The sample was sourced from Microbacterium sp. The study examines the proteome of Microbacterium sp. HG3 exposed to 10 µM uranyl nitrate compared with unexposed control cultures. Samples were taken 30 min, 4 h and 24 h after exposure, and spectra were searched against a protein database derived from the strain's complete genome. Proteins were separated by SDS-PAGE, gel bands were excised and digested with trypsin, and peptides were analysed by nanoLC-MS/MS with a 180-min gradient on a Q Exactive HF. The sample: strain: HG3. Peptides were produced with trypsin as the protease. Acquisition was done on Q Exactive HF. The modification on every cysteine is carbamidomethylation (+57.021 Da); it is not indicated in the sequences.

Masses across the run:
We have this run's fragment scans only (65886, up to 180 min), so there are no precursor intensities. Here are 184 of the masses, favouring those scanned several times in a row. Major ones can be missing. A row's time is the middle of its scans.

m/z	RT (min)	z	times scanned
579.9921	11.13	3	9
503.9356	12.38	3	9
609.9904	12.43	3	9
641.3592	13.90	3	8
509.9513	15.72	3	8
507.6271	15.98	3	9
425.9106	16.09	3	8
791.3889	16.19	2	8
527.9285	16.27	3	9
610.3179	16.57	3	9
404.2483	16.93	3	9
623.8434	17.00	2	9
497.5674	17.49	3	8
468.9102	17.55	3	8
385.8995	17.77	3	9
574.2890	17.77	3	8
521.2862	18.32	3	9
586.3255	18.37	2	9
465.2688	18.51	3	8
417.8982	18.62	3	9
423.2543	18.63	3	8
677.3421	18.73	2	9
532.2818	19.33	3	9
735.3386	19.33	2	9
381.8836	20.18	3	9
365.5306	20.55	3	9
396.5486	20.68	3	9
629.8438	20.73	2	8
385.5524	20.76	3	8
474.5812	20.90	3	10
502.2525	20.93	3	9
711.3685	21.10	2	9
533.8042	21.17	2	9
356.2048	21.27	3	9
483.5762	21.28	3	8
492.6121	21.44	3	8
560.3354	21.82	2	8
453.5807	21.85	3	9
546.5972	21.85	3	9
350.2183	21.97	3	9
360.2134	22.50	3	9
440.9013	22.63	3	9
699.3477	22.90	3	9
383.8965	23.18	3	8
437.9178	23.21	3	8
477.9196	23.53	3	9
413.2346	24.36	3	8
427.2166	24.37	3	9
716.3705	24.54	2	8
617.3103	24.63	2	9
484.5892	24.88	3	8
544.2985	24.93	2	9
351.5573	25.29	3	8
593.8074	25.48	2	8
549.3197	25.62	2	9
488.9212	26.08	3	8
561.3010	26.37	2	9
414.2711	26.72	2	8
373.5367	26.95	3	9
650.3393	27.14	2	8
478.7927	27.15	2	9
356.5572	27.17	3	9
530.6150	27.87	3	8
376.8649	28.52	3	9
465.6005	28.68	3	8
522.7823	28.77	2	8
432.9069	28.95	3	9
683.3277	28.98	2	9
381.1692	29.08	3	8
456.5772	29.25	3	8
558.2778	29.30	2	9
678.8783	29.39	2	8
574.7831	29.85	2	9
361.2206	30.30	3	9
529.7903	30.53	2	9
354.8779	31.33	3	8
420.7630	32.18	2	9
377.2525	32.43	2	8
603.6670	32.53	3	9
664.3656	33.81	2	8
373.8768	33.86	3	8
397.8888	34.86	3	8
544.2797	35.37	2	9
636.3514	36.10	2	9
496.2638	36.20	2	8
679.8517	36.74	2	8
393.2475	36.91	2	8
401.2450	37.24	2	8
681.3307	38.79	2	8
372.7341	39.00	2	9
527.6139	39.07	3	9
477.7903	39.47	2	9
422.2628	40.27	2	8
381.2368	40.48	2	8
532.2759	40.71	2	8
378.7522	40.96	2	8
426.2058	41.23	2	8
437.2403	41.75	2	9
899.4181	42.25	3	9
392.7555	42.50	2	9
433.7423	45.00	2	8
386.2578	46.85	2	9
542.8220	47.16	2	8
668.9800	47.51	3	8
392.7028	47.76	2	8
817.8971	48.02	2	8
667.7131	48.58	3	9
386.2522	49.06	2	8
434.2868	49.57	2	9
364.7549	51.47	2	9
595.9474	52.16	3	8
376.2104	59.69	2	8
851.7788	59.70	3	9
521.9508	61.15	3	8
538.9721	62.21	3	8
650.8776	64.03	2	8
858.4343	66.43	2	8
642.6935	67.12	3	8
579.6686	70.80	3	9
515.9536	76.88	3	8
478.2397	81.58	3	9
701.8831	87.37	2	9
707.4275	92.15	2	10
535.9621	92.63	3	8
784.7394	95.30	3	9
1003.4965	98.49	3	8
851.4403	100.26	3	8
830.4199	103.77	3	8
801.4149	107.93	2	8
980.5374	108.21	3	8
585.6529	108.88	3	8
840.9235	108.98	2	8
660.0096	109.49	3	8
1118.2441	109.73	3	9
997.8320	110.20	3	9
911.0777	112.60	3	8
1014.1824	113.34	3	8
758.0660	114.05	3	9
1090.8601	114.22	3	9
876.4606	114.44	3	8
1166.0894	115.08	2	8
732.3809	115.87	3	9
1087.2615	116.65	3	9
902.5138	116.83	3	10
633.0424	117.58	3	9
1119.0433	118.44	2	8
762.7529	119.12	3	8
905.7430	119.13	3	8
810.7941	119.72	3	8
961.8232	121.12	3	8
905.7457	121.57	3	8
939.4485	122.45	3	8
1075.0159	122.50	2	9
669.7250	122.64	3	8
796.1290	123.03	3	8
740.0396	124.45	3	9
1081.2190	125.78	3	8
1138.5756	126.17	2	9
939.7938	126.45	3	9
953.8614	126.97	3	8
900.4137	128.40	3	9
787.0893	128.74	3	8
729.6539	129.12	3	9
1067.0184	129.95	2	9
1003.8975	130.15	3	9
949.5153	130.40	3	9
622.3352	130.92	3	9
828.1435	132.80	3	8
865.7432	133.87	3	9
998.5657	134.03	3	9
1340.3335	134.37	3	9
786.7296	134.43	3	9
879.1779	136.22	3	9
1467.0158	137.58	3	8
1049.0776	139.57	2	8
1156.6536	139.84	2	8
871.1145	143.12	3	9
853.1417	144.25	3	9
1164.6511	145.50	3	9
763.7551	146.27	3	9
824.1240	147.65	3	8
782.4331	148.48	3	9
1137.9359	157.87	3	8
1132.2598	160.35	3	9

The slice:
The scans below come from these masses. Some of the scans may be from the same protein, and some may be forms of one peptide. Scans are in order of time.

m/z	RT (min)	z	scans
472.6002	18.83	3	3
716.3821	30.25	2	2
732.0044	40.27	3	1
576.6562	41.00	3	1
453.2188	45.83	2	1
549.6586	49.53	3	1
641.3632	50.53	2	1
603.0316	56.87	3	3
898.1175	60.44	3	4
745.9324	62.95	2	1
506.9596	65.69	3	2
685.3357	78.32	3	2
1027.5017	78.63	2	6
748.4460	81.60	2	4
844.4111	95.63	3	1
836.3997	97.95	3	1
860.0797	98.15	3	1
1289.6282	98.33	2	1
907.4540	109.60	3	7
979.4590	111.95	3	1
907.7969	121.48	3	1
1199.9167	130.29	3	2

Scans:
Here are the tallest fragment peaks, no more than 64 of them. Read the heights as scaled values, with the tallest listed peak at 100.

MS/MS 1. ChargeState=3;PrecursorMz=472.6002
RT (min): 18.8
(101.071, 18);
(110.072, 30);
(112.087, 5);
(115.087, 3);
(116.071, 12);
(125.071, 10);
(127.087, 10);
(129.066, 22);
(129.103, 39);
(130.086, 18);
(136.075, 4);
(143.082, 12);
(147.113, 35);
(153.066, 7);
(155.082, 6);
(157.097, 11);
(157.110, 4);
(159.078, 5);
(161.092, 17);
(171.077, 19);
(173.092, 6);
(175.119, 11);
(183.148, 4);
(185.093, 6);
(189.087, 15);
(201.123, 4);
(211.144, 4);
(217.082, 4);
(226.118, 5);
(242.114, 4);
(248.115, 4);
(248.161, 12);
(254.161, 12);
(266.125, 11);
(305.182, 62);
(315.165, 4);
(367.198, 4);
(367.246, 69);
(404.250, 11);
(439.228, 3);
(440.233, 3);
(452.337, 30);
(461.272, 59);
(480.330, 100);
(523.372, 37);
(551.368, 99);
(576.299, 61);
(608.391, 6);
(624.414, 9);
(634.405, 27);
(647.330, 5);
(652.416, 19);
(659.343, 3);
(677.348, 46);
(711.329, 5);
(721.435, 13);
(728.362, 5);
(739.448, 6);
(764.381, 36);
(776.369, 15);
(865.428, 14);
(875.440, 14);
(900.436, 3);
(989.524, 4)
What each peak is:
- y1 +K, 147.11
- y2 +T, 248.16
- y3 +G, 305.18
- y4 +V, 404.25
- y5 +G, 461.27
- y6 +D, 576.30
- y7 +T, 677.35
- y8 +S, 764.38
- y9 +T, 865.43
- b2 +RP, 254.16
- b3 +L, 367.25
- b4 +L, 480.33
- b5 +A, 551.37
- b6 +T, 652.42
- b7 +S, 739.45
- y1-H2O, 129.10
- y1-NH3, 130.09
- y2-NH3^2, 116.07
- y7-H2O, 659.34
- b3-H2O^2, 175.12
- b6-H2O, 634.41
- b7-H2O, 721.44
- a4, 452.34
- a5, 523.37
- int. AT-H2O, 155.08
- int. GV, 157.10
- int. GT, 159.08
- int. TS-CO, 161.09
- int. TS-H2O, 171.08
- int. AT, 173.09
- int. PL-CO, 183.15
- int. TS, 189.09
- int. PL, 211.14
- int. TD, 217.08
- int. GVGT, 315.17
- imm(R-NH3), 112.09
Ranked matches:
#1 RPLLATSTDGVGTK	99%
Apparently also in the isolation window: AGGGPSLVEAHTYR/3 at m/z 472.24, with b2 129.07, y3 439.23, y5 647.33, y6 776.37, y7 875.44

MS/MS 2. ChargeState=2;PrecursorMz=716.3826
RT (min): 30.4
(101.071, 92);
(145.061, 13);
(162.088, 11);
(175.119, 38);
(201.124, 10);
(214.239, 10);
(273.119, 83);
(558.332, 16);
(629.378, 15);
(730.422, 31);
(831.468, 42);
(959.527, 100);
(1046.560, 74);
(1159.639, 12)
What each peak is:
- y1 +R, 175.12
- y6, 558.33
- y7 +A, 629.38
- y8 +T, 730.42
- y9 +T, 831.47
- y11 +GA, 959.53
- y12 +S, 1046.56
- y13 +L, 1159.64
- b2 +SG, 145.06
- b3 +Q, 273.12
- int. LS, 201.12
- imm(Q), 101.07
Ranked matches:
#1 SGQLSGATTAGAAALR	99%

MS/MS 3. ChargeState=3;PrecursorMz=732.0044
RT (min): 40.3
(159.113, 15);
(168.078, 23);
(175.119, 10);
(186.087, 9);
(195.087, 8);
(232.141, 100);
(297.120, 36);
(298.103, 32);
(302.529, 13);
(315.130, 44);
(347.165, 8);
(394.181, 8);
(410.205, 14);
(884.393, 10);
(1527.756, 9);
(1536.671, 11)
What each peak is:
- y1 +R, 175.12
- y2 +G, 232.14
- y3 +D, 347.17
- b2 +QG, 186.09
- b3 +E, 315.13
- b2-H2O, 168.08
- b3-H2O, 297.12
- b3-NH3, 298.10
- b4-H2O, 410.21
Ranked matches:
#1 QGELPSEYREASEEELDGR	90%

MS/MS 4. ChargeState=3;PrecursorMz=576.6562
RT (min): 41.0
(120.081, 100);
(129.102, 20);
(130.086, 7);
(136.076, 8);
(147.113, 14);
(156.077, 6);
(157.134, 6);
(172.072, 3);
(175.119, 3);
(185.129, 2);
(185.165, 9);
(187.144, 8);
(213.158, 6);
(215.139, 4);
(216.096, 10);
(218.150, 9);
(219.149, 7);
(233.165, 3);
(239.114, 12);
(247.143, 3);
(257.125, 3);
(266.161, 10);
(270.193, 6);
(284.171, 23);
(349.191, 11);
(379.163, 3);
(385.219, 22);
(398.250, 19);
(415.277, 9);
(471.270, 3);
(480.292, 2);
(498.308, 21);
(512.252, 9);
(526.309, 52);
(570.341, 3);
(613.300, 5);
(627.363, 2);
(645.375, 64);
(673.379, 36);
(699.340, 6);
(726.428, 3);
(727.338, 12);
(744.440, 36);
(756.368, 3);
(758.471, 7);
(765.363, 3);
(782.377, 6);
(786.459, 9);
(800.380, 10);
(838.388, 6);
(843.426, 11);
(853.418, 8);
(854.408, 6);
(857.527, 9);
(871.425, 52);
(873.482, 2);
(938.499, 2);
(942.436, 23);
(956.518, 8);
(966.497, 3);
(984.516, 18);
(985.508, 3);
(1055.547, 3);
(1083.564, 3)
What each peak is:
- y1 +K, 147.11
- y2 +H, 284.17
- y3 +T, 385.22
- y4 +I, 498.31
- y5 +F, 645.38
- y6 +V, 744.44
- y7 +I, 857.53
- b3 +QLR, 398.25
- b6 +DEG, 699.34
- b7 +T, 800.38
- b8 +A, 871.43
- b9 +I, 984.52
- b10 +V, 1083.56
- y1-H2O, 129.10
- y1-NH3, 130.09
- y2-H2O, 266.16
- y4-H2O, 480.29
- y5-H2O, 627.36
- y6-H2O, 726.43
- b7-H2O, 782.38
- b8-H2O, 853.42
- b8-NH3, 854.41
- b9-H2O, 966.50
- a8, 843.43
- a9, 956.52
- int. AI-CO, 157.13
- int. AI, 185.13
- int. IV-CO, 185.17
- int. IT-CO, 187.14
- int. IV, 213.16
- int. IT, 215.14
- int. VF-CO, 219.15
- int. TH, 239.11
- int. VF, 247.14
- imm(F), 120.08
Ranked matches:
#1 QLRDEGTAIVFITHK	90%
Apparently also in the isolation window: RIQQFLSQNTYMAK/3 at m/z 576.63, with y2 218.15, b2 270.19, y3 349.19, y4 512.25, b4 526.31, y5 613.30, b5 673.38, b6 786.46, y8 942.44

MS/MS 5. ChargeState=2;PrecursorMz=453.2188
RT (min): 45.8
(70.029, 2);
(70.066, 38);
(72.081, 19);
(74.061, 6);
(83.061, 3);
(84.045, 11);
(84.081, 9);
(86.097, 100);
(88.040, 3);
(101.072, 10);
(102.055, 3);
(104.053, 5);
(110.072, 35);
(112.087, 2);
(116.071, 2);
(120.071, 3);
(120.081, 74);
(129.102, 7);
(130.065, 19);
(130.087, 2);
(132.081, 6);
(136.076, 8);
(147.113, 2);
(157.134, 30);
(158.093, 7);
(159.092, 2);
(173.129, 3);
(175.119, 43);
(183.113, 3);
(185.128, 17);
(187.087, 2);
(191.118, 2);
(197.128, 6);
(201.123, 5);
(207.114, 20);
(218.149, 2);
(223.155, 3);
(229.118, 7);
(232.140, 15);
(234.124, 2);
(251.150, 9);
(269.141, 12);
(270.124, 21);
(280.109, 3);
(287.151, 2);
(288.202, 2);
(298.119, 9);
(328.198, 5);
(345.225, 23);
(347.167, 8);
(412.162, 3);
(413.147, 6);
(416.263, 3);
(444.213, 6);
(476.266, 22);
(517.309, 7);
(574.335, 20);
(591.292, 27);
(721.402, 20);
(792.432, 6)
What each peak is:
- y1 +R, 175.12
- y2 +I, 288.20
- y3 +G, 345.23
- y4 +M, 476.27
- y5 +D, 591.29
- y1-NH3, 158.09
- y3-NH3, 328.20
- b2-NH3, 298.12
- b3-H2O, 412.16
- b3-NH3, 413.15
- a1, 101.07
- a2, 287.15
- parent-H2O^2, 444.21
- imm(Q-NH3), 84.05
- imm(L/I), 86.10
- imm(D), 88.04
- imm(M), 104.05
- imm(R-NH3), 112.09
- imm(W), 159.09
Ranked matches:
#1 QWDMGIR	98%
Apparently also in the isolation window: LAFGTAGLR/2 at m/z 453.26, with b2 185.13, y4 416.26, y5 517.31, y6 574.34, y7 721.40, y8 792.43

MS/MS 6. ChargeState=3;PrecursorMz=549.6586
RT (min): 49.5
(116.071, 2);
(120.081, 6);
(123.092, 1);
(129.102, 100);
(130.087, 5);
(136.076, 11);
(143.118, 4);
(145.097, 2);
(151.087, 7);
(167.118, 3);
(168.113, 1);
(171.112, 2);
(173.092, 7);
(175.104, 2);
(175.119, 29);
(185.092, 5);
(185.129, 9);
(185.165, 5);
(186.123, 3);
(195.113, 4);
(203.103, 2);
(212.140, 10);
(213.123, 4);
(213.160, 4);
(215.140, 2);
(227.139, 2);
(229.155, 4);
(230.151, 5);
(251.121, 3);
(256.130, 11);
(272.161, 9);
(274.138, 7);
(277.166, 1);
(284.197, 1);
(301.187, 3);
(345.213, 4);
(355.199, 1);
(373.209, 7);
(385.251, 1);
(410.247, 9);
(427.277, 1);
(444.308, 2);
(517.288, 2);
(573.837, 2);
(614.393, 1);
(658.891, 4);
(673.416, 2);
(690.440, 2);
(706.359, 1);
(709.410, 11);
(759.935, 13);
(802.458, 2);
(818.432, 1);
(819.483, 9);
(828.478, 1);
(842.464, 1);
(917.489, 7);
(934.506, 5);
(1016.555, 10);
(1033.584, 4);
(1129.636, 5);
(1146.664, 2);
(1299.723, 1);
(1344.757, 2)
What each peak is:
- y1 +R, 175.12
- y3 +LR, 444.31
- y5 +FV, 690.44
- y6 +E, 819.48
- y6^2, 410.25
- y7 +D, 934.51
- y8 +V, 1033.58
- y8^2, 517.29
- y9 +I, 1146.66
- y9^2, 573.84
- y11^2 +AV, 658.89
- y12^2 +T, 709.41
- y13^2 +T, 759.94
- b2 +KT, 230.15
- b6, 614.39
- b8 +VD, 828.48
- y3-NH3, 427.28
- y5-NH3, 673.42
- y6-NH3, 802.46
- y7-NH3, 917.49
- y8-NH3, 1016.56
- y9-NH3, 1129.64
- b2-H2O, 212.14
- b2-NH3, 213.12
- b12-NH3, 1299.72
- int. TTA-H2O, 256.13
- int. TAV, 272.16
- int. TTA, 274.14
- int. AVI, 284.20
- int. TTAV, 373.21
- imm(F), 120.08
Ranked matches:
#1 KTTAVIVDEFVLRR	99%

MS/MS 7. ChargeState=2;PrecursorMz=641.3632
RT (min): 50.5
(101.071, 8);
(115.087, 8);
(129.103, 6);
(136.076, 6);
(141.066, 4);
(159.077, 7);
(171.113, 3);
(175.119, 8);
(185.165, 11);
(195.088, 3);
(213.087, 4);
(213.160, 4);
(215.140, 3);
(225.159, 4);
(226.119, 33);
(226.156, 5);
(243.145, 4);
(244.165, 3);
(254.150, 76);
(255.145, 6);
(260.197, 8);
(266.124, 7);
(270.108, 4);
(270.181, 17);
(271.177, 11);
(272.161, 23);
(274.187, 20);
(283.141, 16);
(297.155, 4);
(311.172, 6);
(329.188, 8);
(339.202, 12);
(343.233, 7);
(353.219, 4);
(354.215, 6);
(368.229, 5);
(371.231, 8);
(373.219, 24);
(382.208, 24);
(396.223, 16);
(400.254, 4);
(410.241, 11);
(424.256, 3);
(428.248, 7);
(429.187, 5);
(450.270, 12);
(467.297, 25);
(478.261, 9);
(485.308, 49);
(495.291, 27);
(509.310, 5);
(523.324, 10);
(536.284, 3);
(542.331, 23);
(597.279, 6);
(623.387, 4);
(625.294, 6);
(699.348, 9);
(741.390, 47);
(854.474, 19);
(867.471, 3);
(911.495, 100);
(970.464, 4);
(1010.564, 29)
What each peak is:
- y1 +R, 175.12
- y3 +TP, 373.22
- y7, 741.39
- y8 +I, 854.47
- y9 +G, 911.50
- b2 +GT, 159.08
- b3 +I, 272.16
- b4 +V, 371.23
- b5 +G, 428.25
- y2-NH3, 255.15
- y6-NH3, 625.29
- b2-H2O, 141.07
- b3-H2O, 254.15
- b4-H2O, 353.22
- b5-H2O, 410.24
- b6-H2O, 523.32
- a3, 244.17
- a4, 343.23
- a5, 400.25
- int. GI, 171.11
- int. IV-CO, 185.17
- int. IV, 213.16
- int. TI, 215.14
- int. PGD, 270.11
- int. IVG, 270.18
Ranked matches:
#1 GTIVGIVPGDTPR	99%

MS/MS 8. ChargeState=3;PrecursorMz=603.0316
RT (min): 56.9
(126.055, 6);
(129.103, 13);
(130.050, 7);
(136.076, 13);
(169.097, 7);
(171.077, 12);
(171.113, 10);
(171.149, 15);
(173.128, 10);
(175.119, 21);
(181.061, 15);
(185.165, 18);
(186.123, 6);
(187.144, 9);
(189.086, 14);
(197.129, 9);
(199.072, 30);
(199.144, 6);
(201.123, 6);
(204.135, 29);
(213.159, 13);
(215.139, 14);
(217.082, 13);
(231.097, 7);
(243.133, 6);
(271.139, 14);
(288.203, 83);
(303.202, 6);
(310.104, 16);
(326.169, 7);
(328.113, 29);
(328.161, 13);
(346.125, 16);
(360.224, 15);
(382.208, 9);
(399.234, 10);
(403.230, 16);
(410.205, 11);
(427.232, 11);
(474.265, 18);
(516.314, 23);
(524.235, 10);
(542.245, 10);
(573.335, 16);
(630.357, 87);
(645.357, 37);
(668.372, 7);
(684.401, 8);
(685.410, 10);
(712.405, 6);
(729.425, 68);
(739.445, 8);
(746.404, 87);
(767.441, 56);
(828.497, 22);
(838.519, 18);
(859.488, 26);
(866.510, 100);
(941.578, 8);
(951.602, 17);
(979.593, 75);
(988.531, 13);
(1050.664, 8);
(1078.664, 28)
What each peak is:
- y2 +GK, 204.14
- y3 +V, 303.20
- y4 +G, 360.22
- y5 +N, 474.27
- y6 +V, 573.34
- y7 +G, 630.36
- y8 +V, 729.43
- y9 +V, 828.50
- y10 +L, 941.58
- b2 +LT, 215.14
- b6, 668.37
- b7 +V, 767.44
- b8 +V, 866.51
- b9 +L, 979.59
- b10 +V, 1078.66
- y1-H2O, 129.10
- y2-H2O, 186.12
- y8-NH3, 712.41
- b2-H2O, 197.13
- b3-H2O, 326.17
- a2, 187.14
- a7, 739.45
- a8, 838.52
- a9, 951.60
- a10, 1050.66
- int. PA, 169.10
- int. AV, 171.11
- int. VV-CO, 171.15
- int. VL-CO, 185.17
- int. VV, 199.14
- int. VL, 213.16
- int. TE, 231.10
- int. GVN, 271.14
- int. GVNG, 328.16
Ranked matches:
#1 LTERPAVVLVVGVNGVGK	99%

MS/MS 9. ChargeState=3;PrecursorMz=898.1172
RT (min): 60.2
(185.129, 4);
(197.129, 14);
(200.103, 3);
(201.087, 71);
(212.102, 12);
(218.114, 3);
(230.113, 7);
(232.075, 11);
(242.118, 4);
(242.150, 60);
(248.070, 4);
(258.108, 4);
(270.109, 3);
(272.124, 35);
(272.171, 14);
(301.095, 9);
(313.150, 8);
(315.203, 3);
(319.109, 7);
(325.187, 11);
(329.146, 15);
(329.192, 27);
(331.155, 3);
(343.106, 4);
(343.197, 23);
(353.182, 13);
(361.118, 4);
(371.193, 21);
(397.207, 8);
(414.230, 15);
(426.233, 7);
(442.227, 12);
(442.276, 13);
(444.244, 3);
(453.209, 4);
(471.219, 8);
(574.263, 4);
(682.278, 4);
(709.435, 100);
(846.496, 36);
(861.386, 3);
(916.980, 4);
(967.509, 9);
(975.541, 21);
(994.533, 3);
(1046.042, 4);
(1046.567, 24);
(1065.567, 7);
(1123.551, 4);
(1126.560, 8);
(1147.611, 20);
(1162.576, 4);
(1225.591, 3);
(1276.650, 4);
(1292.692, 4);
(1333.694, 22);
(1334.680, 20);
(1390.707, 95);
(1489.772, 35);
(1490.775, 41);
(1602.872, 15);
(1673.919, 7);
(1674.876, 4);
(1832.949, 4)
What each peak is:
- y2 +PR, 272.17
- y3 +G, 329.19
- y4 +L, 442.28
- y7 +PGL, 709.44
- y8 +H, 846.50
- y9 +E, 975.54
- y10 +A, 1046.57
- y11 +T, 1147.61
- y12 +E, 1276.65
- y13 +G, 1333.69
- y14 +G, 1390.71
- y15 +V, 1489.77
- y16 +L, 1602.87
- y17 +A, 1673.92
- y22^2, 1046.04
- b3 +GIA, 242.15
- b4 +E, 371.19
- b5 +A, 442.23
- b9, 861.39
- b4-H2O, 353.18
- a4, 343.20
- int. IA, 185.13
- int. AE, 201.09
- int. ATG-H2O, 212.10
- int. ATG, 230.11
- int. AC, 232.08
- int. CS, 248.07
- int. AEA, 272.12
- int. ACS-H2O, 301.10
- int. ACS, 319.11
- int. EAC-H2O, 343.11
- int. EAC, 361.12
- y15+i, 1490.78
Ranked matches:
#1 GIAEACSATGTALVGGETAEHPGLLGPR	99%

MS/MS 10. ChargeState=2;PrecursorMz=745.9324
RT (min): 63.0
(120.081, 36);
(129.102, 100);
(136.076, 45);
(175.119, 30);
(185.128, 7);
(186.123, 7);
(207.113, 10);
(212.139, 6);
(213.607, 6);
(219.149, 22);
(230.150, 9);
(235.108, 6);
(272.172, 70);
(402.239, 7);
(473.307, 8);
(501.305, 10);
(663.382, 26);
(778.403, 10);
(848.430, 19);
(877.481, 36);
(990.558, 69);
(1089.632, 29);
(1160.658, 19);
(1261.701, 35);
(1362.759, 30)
Compared with scan 6, this peptide measures about 156.10 Da lighter. The peaks in common include that scan's b2 and y1. Moved by the same mass: that scan's y6 to 663.38 (y5 here), y7 to 778.40 (y6 here), y8 to 877.48 (y7 here), y9 to 990.56 (y8 here).
What each peak is:
- y1 +R, 175.12
- y5, 663.38
- y6 +D, 778.40
- y7 +V, 877.48
- y8 +I, 990.56
- y9 +V, 1089.63
- y10 +A, 1160.66
- y11 +T, 1261.70
- y12 +T, 1362.76
- b2 +KT, 230.15
- b4 +TA, 402.24
- b5 +V, 501.31
- b2-H2O, 212.14
- a5, 473.31
- imm(F), 120.08
Ranked matches:
#1 KTTAVIVDEFVLR	99%

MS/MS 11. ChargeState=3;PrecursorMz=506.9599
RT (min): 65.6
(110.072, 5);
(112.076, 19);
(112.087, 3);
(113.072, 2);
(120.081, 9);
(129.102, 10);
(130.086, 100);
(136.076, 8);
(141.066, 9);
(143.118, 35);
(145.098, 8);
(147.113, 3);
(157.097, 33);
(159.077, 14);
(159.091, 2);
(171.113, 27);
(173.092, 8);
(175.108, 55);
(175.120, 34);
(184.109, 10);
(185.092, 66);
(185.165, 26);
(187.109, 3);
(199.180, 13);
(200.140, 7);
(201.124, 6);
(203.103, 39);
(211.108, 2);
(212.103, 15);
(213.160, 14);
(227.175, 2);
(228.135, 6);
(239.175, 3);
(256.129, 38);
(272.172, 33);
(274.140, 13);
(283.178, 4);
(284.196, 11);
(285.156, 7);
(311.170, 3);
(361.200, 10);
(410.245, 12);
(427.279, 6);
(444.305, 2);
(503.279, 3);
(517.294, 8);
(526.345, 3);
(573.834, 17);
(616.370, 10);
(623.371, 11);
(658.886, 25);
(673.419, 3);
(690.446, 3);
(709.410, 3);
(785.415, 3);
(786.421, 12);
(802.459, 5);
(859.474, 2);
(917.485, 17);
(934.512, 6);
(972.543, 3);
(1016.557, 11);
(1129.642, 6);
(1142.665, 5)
Relative to scan 6, the neutral mass is about 128.10 Da lighter. Recurring here: that scan's y3, y5, y6^2, y7, y8^2, y9^2, y11^2 and y12^2.
What each peak is:
- y1 +R, 175.12
- y3 +LR, 444.31
- y5 +FV, 690.45
- y6^2 +E, 410.25
- y7 +D, 934.51
- y8^2 +V, 517.29
- y9^2 +I, 573.83
- y10^2 +V, 623.37
- y11^2 +A, 658.89
- y12^2 +T, 709.41
- b2 +TT, 203.10
- b3 +A, 274.14
- y3-NH3, 427.28
- y4-NH3, 526.35
- y5-NH3, 673.42
- y6-NH3, 802.46
- y7-NH3, 917.49
- y8-NH3, 1016.56
- y9-NH3, 1129.64
- b2-H2O, 185.09
- b3-H2O, 256.13
- a2, 175.11
- int. AV-CO, 143.12
- int. TA-CO, 145.10
- int. AV, 171.11
- int. TA, 173.09
- int. VI-CO, 185.17
- int. VI, 213.16
- int. AVI, 284.20
- imm(R-NH3), 112.09
- imm(F), 120.08
Ranked matches:
#1 TTAVIVDEFVLRR	99%

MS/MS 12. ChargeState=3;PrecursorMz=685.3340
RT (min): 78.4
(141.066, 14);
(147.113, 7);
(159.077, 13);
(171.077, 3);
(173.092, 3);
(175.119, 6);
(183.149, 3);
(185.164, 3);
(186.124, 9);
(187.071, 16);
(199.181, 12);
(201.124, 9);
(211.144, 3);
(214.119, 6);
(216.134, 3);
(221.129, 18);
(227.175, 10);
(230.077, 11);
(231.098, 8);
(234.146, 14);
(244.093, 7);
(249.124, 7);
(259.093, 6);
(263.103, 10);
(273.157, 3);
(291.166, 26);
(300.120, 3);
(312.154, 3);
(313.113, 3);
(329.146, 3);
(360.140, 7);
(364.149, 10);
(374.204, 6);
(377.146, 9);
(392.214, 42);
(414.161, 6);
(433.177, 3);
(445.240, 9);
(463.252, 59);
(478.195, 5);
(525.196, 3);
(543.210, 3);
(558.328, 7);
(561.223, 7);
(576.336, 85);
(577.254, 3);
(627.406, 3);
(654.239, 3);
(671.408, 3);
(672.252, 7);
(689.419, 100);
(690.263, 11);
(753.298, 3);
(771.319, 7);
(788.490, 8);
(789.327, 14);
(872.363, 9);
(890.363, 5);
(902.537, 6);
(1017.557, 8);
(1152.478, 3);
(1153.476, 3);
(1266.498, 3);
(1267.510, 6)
What each peak is:
- y1 +K, 147.11
- y2 +S, 234.15
- y3 +G, 291.17
- y4 +T, 392.21
- y5 +A, 463.25
- y6 +I, 576.34
- y7 +I, 689.42
- y8 +V, 788.49
- y9 +N, 902.54
- y10 +D, 1017.56
- b2 +AD, 187.07
- b3 +G, 244.09
- b6 +STE, 561.22
- b7 +E, 690.26
- b8 +V, 789.33
- b9 +T, 890.36
- b11 +FD, 1152.48
- b12 +N, 1266.50
- y2-H2O, 216.13
- y3-H2O, 273.16
- y4-H2O, 374.20
- y5-H2O, 445.24
- y6-H2O, 558.33
- y7-H2O, 671.41
- b4-H2O, 313.11
- b5-H2O, 414.16
- b6-H2O, 543.21
- b7-H2O, 672.25
- b8-H2O, 771.32
- b9-H2O, 872.36
- a2, 159.08
- int. AT, 173.09
- int. NV-CO, 186.12
- int. II-CO, 199.18
- int. VT, 201.12
- int. NV, 214.12
- int. TF-CO, 221.13
- int. II, 227.18
- int. DN, 230.08
- int. TE, 231.10
- int. TF, 249.12
- int. EE, 259.09
- int. FD, 263.10
- int. DNV, 329.15
- int. TEE, 360.14
- int. TFD, 364.15
- int. FDN, 377.15
- int. TFDN, 478.20
- b11+i, 1153.48
Ranked matches:
#1 ADGSTEEVTFDNVIIATGSK	99%

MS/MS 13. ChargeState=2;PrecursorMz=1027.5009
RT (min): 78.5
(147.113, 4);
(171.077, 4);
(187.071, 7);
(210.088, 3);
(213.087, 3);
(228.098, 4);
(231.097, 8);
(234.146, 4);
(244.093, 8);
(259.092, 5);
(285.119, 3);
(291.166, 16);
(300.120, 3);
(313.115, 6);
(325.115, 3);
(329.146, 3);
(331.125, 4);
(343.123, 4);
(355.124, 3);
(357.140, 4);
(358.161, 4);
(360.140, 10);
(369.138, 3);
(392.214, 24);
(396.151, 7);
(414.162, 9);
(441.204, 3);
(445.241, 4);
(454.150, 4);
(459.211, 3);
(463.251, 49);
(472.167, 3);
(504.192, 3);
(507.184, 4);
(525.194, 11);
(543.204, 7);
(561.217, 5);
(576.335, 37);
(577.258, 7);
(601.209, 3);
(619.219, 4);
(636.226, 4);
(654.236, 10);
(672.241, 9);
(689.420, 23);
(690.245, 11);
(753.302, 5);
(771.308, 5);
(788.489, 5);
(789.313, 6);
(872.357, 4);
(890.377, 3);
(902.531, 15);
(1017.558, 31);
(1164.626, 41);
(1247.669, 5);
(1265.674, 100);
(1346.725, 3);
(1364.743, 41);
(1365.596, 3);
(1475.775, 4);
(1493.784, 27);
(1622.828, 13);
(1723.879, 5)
The same neutral mass as scan 12, at another charge and at about the same time. Recurring here: scan 12's y3, y4, y5, y6, y7, y8, y9 and y10.
What each peak is:
- y1 +K, 147.11
- y2 +S, 234.15
- y3 +G, 291.17
- y4 +T, 392.21
- y5 +A, 463.25
- y6 +I, 576.34
- y7 +I, 689.42
- y8 +V, 788.49
- y9 +N, 902.53
- y10 +D, 1017.56
- y11 +F, 1164.63
- y12 +T, 1265.67
- y13 +V, 1364.74
- y14 +E, 1493.78
- y15 +E, 1622.83
- y16 +T, 1723.88
- b2 +AD, 187.07
- b3 +G, 244.09
- b4 +S, 331.13
- b6 +TE, 561.22
- b9 +EVT, 890.38
- y5-H2O, 445.24
- y12-H2O, 1247.67
- y13-H2O, 1346.73
- y14-H2O, 1475.78
- b4-H2O, 313.12
- b5-H2O, 414.16
- b6-H2O, 543.20
- b7-H2O, 672.24
- b8-H2O, 771.31
- b9-H2O, 872.36
- int. TE-H2O, 213.09
- int. TE, 231.10
- int. EE, 259.09
- int. DNV, 329.15
- int. EEV, 358.16
- int. TEE, 360.14
- int. TEEV, 459.21
Ranked matches:
#1 ADGSTEEVTFDNVIIATGSK	99%

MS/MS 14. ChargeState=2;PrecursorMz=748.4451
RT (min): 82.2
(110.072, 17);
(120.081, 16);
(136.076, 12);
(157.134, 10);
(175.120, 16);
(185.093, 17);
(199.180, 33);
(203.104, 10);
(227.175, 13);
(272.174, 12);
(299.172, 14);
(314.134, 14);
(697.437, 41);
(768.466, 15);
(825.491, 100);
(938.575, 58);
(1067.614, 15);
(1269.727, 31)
What each peak is:
- y1 +R, 175.12
- y7, 697.44
- y8 +A, 768.47
- y9 +G, 825.49
- y10 +L, 938.58
- y11 +E, 1067.61
- y13 +TT, 1269.73
- b2 +LL, 227.18
- a2, 199.18
- int. LGAG, 299.17
Ranked matches:
#1 LLTTELGAGPLALAR	99%

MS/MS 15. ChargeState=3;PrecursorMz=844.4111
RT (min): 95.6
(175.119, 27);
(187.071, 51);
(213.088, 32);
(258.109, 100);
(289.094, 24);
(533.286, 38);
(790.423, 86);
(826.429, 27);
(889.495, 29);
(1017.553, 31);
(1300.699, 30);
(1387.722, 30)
What each peak is:
- y1 +R, 175.12
- y5, 533.29
- y8 +GTV, 790.42
- y9 +V, 889.50
- y10 +Q, 1017.55
- y13 +PSW, 1387.72
- b2 +DA, 187.07
- b3 +A, 258.11
Ranked matches:
#1 DAAIAALNAEGM[Oxidation]PSWQVGTVGFGPR	90%

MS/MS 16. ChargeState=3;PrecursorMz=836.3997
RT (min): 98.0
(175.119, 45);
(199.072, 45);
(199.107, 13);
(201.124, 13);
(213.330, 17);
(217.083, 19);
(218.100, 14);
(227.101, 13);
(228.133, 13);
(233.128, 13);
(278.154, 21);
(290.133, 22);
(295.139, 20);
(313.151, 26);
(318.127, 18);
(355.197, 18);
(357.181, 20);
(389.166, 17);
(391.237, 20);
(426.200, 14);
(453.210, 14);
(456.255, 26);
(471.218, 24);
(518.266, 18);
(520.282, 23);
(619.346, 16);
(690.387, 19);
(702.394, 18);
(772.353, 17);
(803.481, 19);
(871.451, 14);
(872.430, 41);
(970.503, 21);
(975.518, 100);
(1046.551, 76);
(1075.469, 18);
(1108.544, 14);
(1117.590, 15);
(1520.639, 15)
What each peak is:
- y2 +MK, 278.15
- y3 +L, 391.24
- y4 +E, 520.28
- y5 +V, 619.35
- y6 +A, 690.39
- y7 +L, 803.48
- y9 +GD, 975.52
- y10 +A, 1046.55
- y11 +A, 1117.59
- b4, 357.18
- b5 +N, 471.22
- b11, 1075.47
- b5-H2O, 453.21
- a3, 228.13
- int. SE-H2O, 199.07
- int. PT, 199.11
- int. SE, 217.08
- int. PTN-H2O, 295.14
- int. PTN, 313.15
Ranked matches:
#1 ASPTNPYSEAGVDTAAGDLAVELMK	99%

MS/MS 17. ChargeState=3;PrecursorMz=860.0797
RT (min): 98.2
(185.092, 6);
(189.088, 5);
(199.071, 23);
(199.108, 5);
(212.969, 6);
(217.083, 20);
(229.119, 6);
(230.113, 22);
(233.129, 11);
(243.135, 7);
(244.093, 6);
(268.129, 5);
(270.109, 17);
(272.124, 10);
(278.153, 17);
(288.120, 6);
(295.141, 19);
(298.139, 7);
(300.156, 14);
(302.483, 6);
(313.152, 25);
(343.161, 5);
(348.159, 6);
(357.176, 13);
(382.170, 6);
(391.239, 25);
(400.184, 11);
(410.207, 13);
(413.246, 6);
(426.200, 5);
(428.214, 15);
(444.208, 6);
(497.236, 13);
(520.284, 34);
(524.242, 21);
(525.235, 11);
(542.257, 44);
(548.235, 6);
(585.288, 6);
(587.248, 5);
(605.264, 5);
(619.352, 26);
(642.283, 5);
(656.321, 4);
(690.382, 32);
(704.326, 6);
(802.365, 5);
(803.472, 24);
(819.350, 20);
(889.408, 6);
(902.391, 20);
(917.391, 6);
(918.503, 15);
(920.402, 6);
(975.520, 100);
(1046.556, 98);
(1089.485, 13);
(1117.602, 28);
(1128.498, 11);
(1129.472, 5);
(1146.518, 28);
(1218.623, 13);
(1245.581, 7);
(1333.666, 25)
Against scan 16, the neutral mass is about 71.04 Da heavier. Recurring here: that scan's y3, y4, y5, y6, y7, y9, y10 and y11. Shifted by that mass: that scan's b4 to 428.21 (b5 here), b5 to 542.26 (b6 here), b11 to 1146.52 (b12 here).
What each peak is:
- y2 +MK, 278.15
- y3 +L, 391.24
- y4 +E, 520.28
- y5 +V, 619.35
- y6 +A, 690.38
- y7 +L, 803.47
- y8 +D, 918.50
- y9 +G, 975.52
- y10 +A, 1046.56
- y11 +A, 1117.60
- y12 +T, 1218.62
- y13 +D, 1333.67
- b3 +AAS, 230.11
- b5 +PT, 428.21
- b6 +N, 542.26
- b8 +PY, 802.37
- b9 +S, 889.41
- b11 +EA, 1089.49
- b12 +G, 1146.52
- b13 +V, 1245.58
- b5-H2O, 410.21
- b6-H2O, 524.24
- b6-NH3, 525.24
- b12-H2O, 1128.50
- b12-NH3, 1129.47
- int. SP, 185.09
- int. SE-CO, 189.09
- int. SE-H2O, 199.07
- int. PT, 199.11
- int. SE, 217.08
- int. DL, 229.12
- int. EL, 243.14
- int. AGD, 244.09
- int. SEA-H2O, 270.11
- int. GVD, 272.12
- int. SEA, 288.12
- int. PTN-H2O, 295.14
- int. DLA, 300.16
- int. PTN, 313.15
- int. AGVD, 343.16
- int. PYS, 348.16
- int. ASPT, 357.18
- int. SPTN, 400.18
- int. PYSEA, 548.24
Ranked matches:
#1 AASPTNPYSEAGVDTAAGDLAVELMK	99%

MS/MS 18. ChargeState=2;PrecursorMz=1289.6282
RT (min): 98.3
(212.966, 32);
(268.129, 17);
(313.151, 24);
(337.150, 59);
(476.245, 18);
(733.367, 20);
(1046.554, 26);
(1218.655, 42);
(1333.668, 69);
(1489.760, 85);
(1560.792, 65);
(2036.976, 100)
What each peak is:
- y10, 1046.55
- y13 +DTA, 1333.67
- y15 +GV, 1489.76
- y16 +A, 1560.79
- y20, 2036.98
- int. PTN, 313.15
Ranked matches:
#1 AASPTNPYSEAGVDTAAGDLAVELMK	60%
#2 another sequence or form	40%

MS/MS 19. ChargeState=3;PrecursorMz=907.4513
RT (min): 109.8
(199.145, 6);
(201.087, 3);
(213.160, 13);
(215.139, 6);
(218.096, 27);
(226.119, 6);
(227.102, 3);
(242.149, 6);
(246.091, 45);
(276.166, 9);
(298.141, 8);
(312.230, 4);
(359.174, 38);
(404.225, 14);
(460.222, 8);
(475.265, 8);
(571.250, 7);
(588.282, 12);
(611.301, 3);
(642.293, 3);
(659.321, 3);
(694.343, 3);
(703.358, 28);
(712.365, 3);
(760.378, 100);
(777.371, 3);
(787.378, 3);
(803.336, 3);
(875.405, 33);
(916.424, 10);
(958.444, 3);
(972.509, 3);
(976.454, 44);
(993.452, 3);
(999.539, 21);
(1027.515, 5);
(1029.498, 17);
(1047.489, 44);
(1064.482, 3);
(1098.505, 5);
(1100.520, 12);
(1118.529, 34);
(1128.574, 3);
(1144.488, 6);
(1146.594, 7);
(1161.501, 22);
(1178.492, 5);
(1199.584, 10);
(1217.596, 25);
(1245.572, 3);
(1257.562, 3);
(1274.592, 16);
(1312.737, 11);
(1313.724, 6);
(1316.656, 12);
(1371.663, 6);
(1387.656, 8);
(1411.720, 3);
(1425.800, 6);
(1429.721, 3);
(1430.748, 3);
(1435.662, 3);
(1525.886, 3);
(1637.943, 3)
What each peak is:
- y2 +TR, 276.17
- y3 +Q, 404.23
- y4 +A, 475.27
- y6 +PM, 703.36
- y7 +G, 760.38
- y8 +D, 875.41
- y9 +T, 976.45
- y10 +A, 1047.49
- y11 +A, 1118.53
- y12 +V, 1217.60
- y13 +V, 1316.66
- b2 +NM, 246.09
- b3 +I, 359.17
- b4 +T, 460.22
- b6 +GA, 588.28
- b7 +A, 659.32
- b8 +Q, 787.38
- y9-H2O, 958.44
- y11-H2O, 1100.52
- y12-H2O, 1199.58
- b6-NH3, 571.25
- b7-NH3, 642.29
- a2, 218.10
- int. VV, 199.15
- int. LV, 213.16
- int. IT, 215.14
- int. GAI, 242.15
- int. LVV, 312.23
Ranked matches:
#1 NMITGAAQM[Oxidation]DGAILVVAATDGPMAQTR isolated at M+1	90%

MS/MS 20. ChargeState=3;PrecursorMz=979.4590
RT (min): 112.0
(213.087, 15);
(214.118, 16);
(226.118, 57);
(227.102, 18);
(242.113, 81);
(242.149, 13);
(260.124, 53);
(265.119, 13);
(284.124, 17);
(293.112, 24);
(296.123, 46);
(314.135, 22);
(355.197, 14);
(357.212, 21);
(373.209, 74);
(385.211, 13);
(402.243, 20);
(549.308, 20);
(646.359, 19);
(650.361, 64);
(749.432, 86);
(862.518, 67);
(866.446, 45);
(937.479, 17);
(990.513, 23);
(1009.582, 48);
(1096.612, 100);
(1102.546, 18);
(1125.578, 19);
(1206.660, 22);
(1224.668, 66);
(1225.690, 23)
What each peak is: none
Ranked matches: no confident match

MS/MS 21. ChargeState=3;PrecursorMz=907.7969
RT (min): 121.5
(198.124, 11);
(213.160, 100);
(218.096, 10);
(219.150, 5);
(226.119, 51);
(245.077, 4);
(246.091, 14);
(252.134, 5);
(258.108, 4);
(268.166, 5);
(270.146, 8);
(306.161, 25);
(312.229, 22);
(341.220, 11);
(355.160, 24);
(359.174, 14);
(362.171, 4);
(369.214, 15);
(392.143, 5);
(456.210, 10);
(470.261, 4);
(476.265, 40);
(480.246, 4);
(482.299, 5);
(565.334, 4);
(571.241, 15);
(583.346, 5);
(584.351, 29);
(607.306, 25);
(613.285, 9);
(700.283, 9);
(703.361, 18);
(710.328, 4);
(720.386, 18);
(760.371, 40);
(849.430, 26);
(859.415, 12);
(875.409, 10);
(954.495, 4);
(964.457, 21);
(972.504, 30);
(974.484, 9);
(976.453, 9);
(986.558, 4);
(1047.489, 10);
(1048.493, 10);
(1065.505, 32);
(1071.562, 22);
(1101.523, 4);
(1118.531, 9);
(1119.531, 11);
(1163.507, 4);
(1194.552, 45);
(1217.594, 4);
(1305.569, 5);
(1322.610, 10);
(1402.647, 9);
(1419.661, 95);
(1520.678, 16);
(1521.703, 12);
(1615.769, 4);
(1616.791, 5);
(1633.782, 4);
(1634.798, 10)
What each peak is:
- y2 +MR, 306.16
- y4 +GI, 476.27
- b2 +VL, 213.16
- b3 +V, 312.23
- b6 +FDE, 703.36
- b9 +PTA, 972.50
- y19-NH3^2, 1065.51
- b9-H2O, 954.50
- int. PTA-H2O, 252.13
- int. PTA, 270.15
- int. PQE, 355.16
- int. VFD, 362.17
- int. PTAV, 369.21
- int. FDE, 392.14
- int. TPQE, 456.21
- int. PTAVL, 482.30
- int. PTAVLT, 583.35
- int. PQETDE, 700.28
- int. PTAVLT+i, 584.35
Ranked matches:
#1 VLVFDEPTAVLTPQETDELM[Oxidation]GIMR isolated at M+1	70%
#2 another sequence or form	30%

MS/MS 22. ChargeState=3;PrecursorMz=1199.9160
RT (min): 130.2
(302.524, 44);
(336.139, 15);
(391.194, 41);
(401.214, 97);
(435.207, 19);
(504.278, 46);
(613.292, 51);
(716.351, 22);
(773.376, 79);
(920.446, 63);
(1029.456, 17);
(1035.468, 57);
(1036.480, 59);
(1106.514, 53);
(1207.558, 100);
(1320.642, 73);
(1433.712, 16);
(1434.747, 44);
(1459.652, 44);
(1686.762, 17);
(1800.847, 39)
What each peak is:
- y3 +SER, 391.19
- y4 +I, 504.28
- y6 +PD, 716.35
- y7 +G, 773.38
- y8 +F, 920.45
- y9 +D, 1035.47
- y10 +A, 1106.51
- y11 +T, 1207.56
- y13 +LI, 1433.71
- b3 +GMF, 336.14
- b4 +V, 435.21
- b12, 1320.64
- y9+i, 1036.48
Ranked matches:
#1 GMFVKPTIDETTWEDLETALITADFGPDISER	90%

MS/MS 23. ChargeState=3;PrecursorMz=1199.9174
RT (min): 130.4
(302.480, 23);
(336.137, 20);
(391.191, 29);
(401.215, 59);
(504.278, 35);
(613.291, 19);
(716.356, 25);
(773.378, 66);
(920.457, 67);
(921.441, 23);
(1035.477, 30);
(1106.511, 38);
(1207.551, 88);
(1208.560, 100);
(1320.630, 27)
Same precursor as scan 22 and at about the same time. The peaks in common include that scan's y3, y4, y6, y7, y8, y9, y10 and y11.
What each peak is:
- y3 +SER, 391.19
- y4 +I, 504.28
- y6 +PD, 716.36
- y7 +G, 773.38
- y8 +F, 920.46
- y9 +D, 1035.48
- y10 +A, 1106.51
- y11 +T, 1207.55
- b3 +GMF, 336.14
- b12, 1320.63
- y11+i, 1208.56
Ranked matches:
#1 GMFVKPTIDETTWEDLETALITADFGPDISER	90%

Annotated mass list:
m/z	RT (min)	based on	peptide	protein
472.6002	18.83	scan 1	RPLLATSTDGVGTK	purM
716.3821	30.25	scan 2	SGQLSGATTAGAAALR	-
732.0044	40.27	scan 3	QGELPSEYREASEEELDGR	-
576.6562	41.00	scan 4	QLRDEGTAIVFITHK	ABC transporter ATP-binding protein (A0ACD4B9D9)
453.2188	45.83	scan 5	QWDMGIR	Glycosyltransferase (A0AAD3ZZV8)
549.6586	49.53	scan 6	KTTAVIVDEFVLRR	Glycosyltransferase (A0AAD3ZZV8)
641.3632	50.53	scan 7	GTIVGIVPGDTPR	ABC transporter ATP-binding protein (A0ACD4B9D9)
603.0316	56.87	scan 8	LTERPAVVLVVGVNGVGK	ftsY
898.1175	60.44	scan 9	GIAEACSATGTALVGGETAEHPGLLGPR	purM (or a close relative)
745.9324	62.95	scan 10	KTTAVIVDEFVLR	Glycosyltransferase (A0AAD3ZZV8)
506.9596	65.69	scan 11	TTAVIVDEFVLRR	Glycosyltransferase (A0AAD3ZZV8)
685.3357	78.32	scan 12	ADGSTEEVTFDNVIIATGSK	-
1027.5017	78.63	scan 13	ADGSTEEVTFDNVIIATGSK	-
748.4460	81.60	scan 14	LLTTELGAGPLALAR	-
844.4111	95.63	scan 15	DAAIAALNAEGM[Oxidation]PSWQVGTVGFGPR	purM
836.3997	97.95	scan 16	ASPTNPYSEAGVDTAAGDLAVELMK	purM
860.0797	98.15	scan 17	AASPTNPYSEAGVDTAAGDLAVELMK	purM
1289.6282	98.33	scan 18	AASPTNPYSEAGVDTAAGDLAVELMK (uncertain)	purM, if the peptide is right
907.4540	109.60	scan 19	NMITGAAQM[Oxidation]DGAILVVAATDGPMAQTR isolated at M+1	tuf
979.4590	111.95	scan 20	unknown	-
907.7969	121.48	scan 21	VLVFDEPTAVLTPQETDELM[Oxidation]GIMR isolated at M+1 (uncertain)	a variant or close relative of ABC transporter ATP-binding protein (A0ACD4B9D9), if the peptide is right
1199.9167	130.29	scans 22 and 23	GMFVKPTIDETTWEDLETALITADFGPDISER	ftsY

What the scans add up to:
- Scans 1, 9, 15, 16 and 17: 5 peptides of Phosphoribosylformylglycinamidine cyclo-ligase (purM, A0ACD4B6V3, Microbacterium maritypicum). These scans cover residues 2-27, 59-72, 127-154 and 324-348 of its 376 residues. 1 of the peptides could also come from a close relative. Scan 18 may belong here too.
- Scans 4 and 7: 2 peptides of ABC transporter ATP-binding protein (NMQ05_06235, A0ACD4B9D9, Microbacterium maritypicum). These scans cover residues 184-198 and 475-487 of its 504 residues. Scan 21 may belong here too.
- Scans 5, 6, 10 and 11: 4 peptides of Glycosyltransferase (F6W70_05860, A0AAD3ZZV8, Microbacterium maritypicum). These scans cover residues 208-221 and 227-233 of its 322 residues.
- Scans 8, 22 and 23: 2 peptides of Signal recognition particle receptor FtsY (ftsY, A0A4Y4B6J2, Microbacterium maritypicum). These scans cover residues 14-45 and 86-103 of its 290 residues.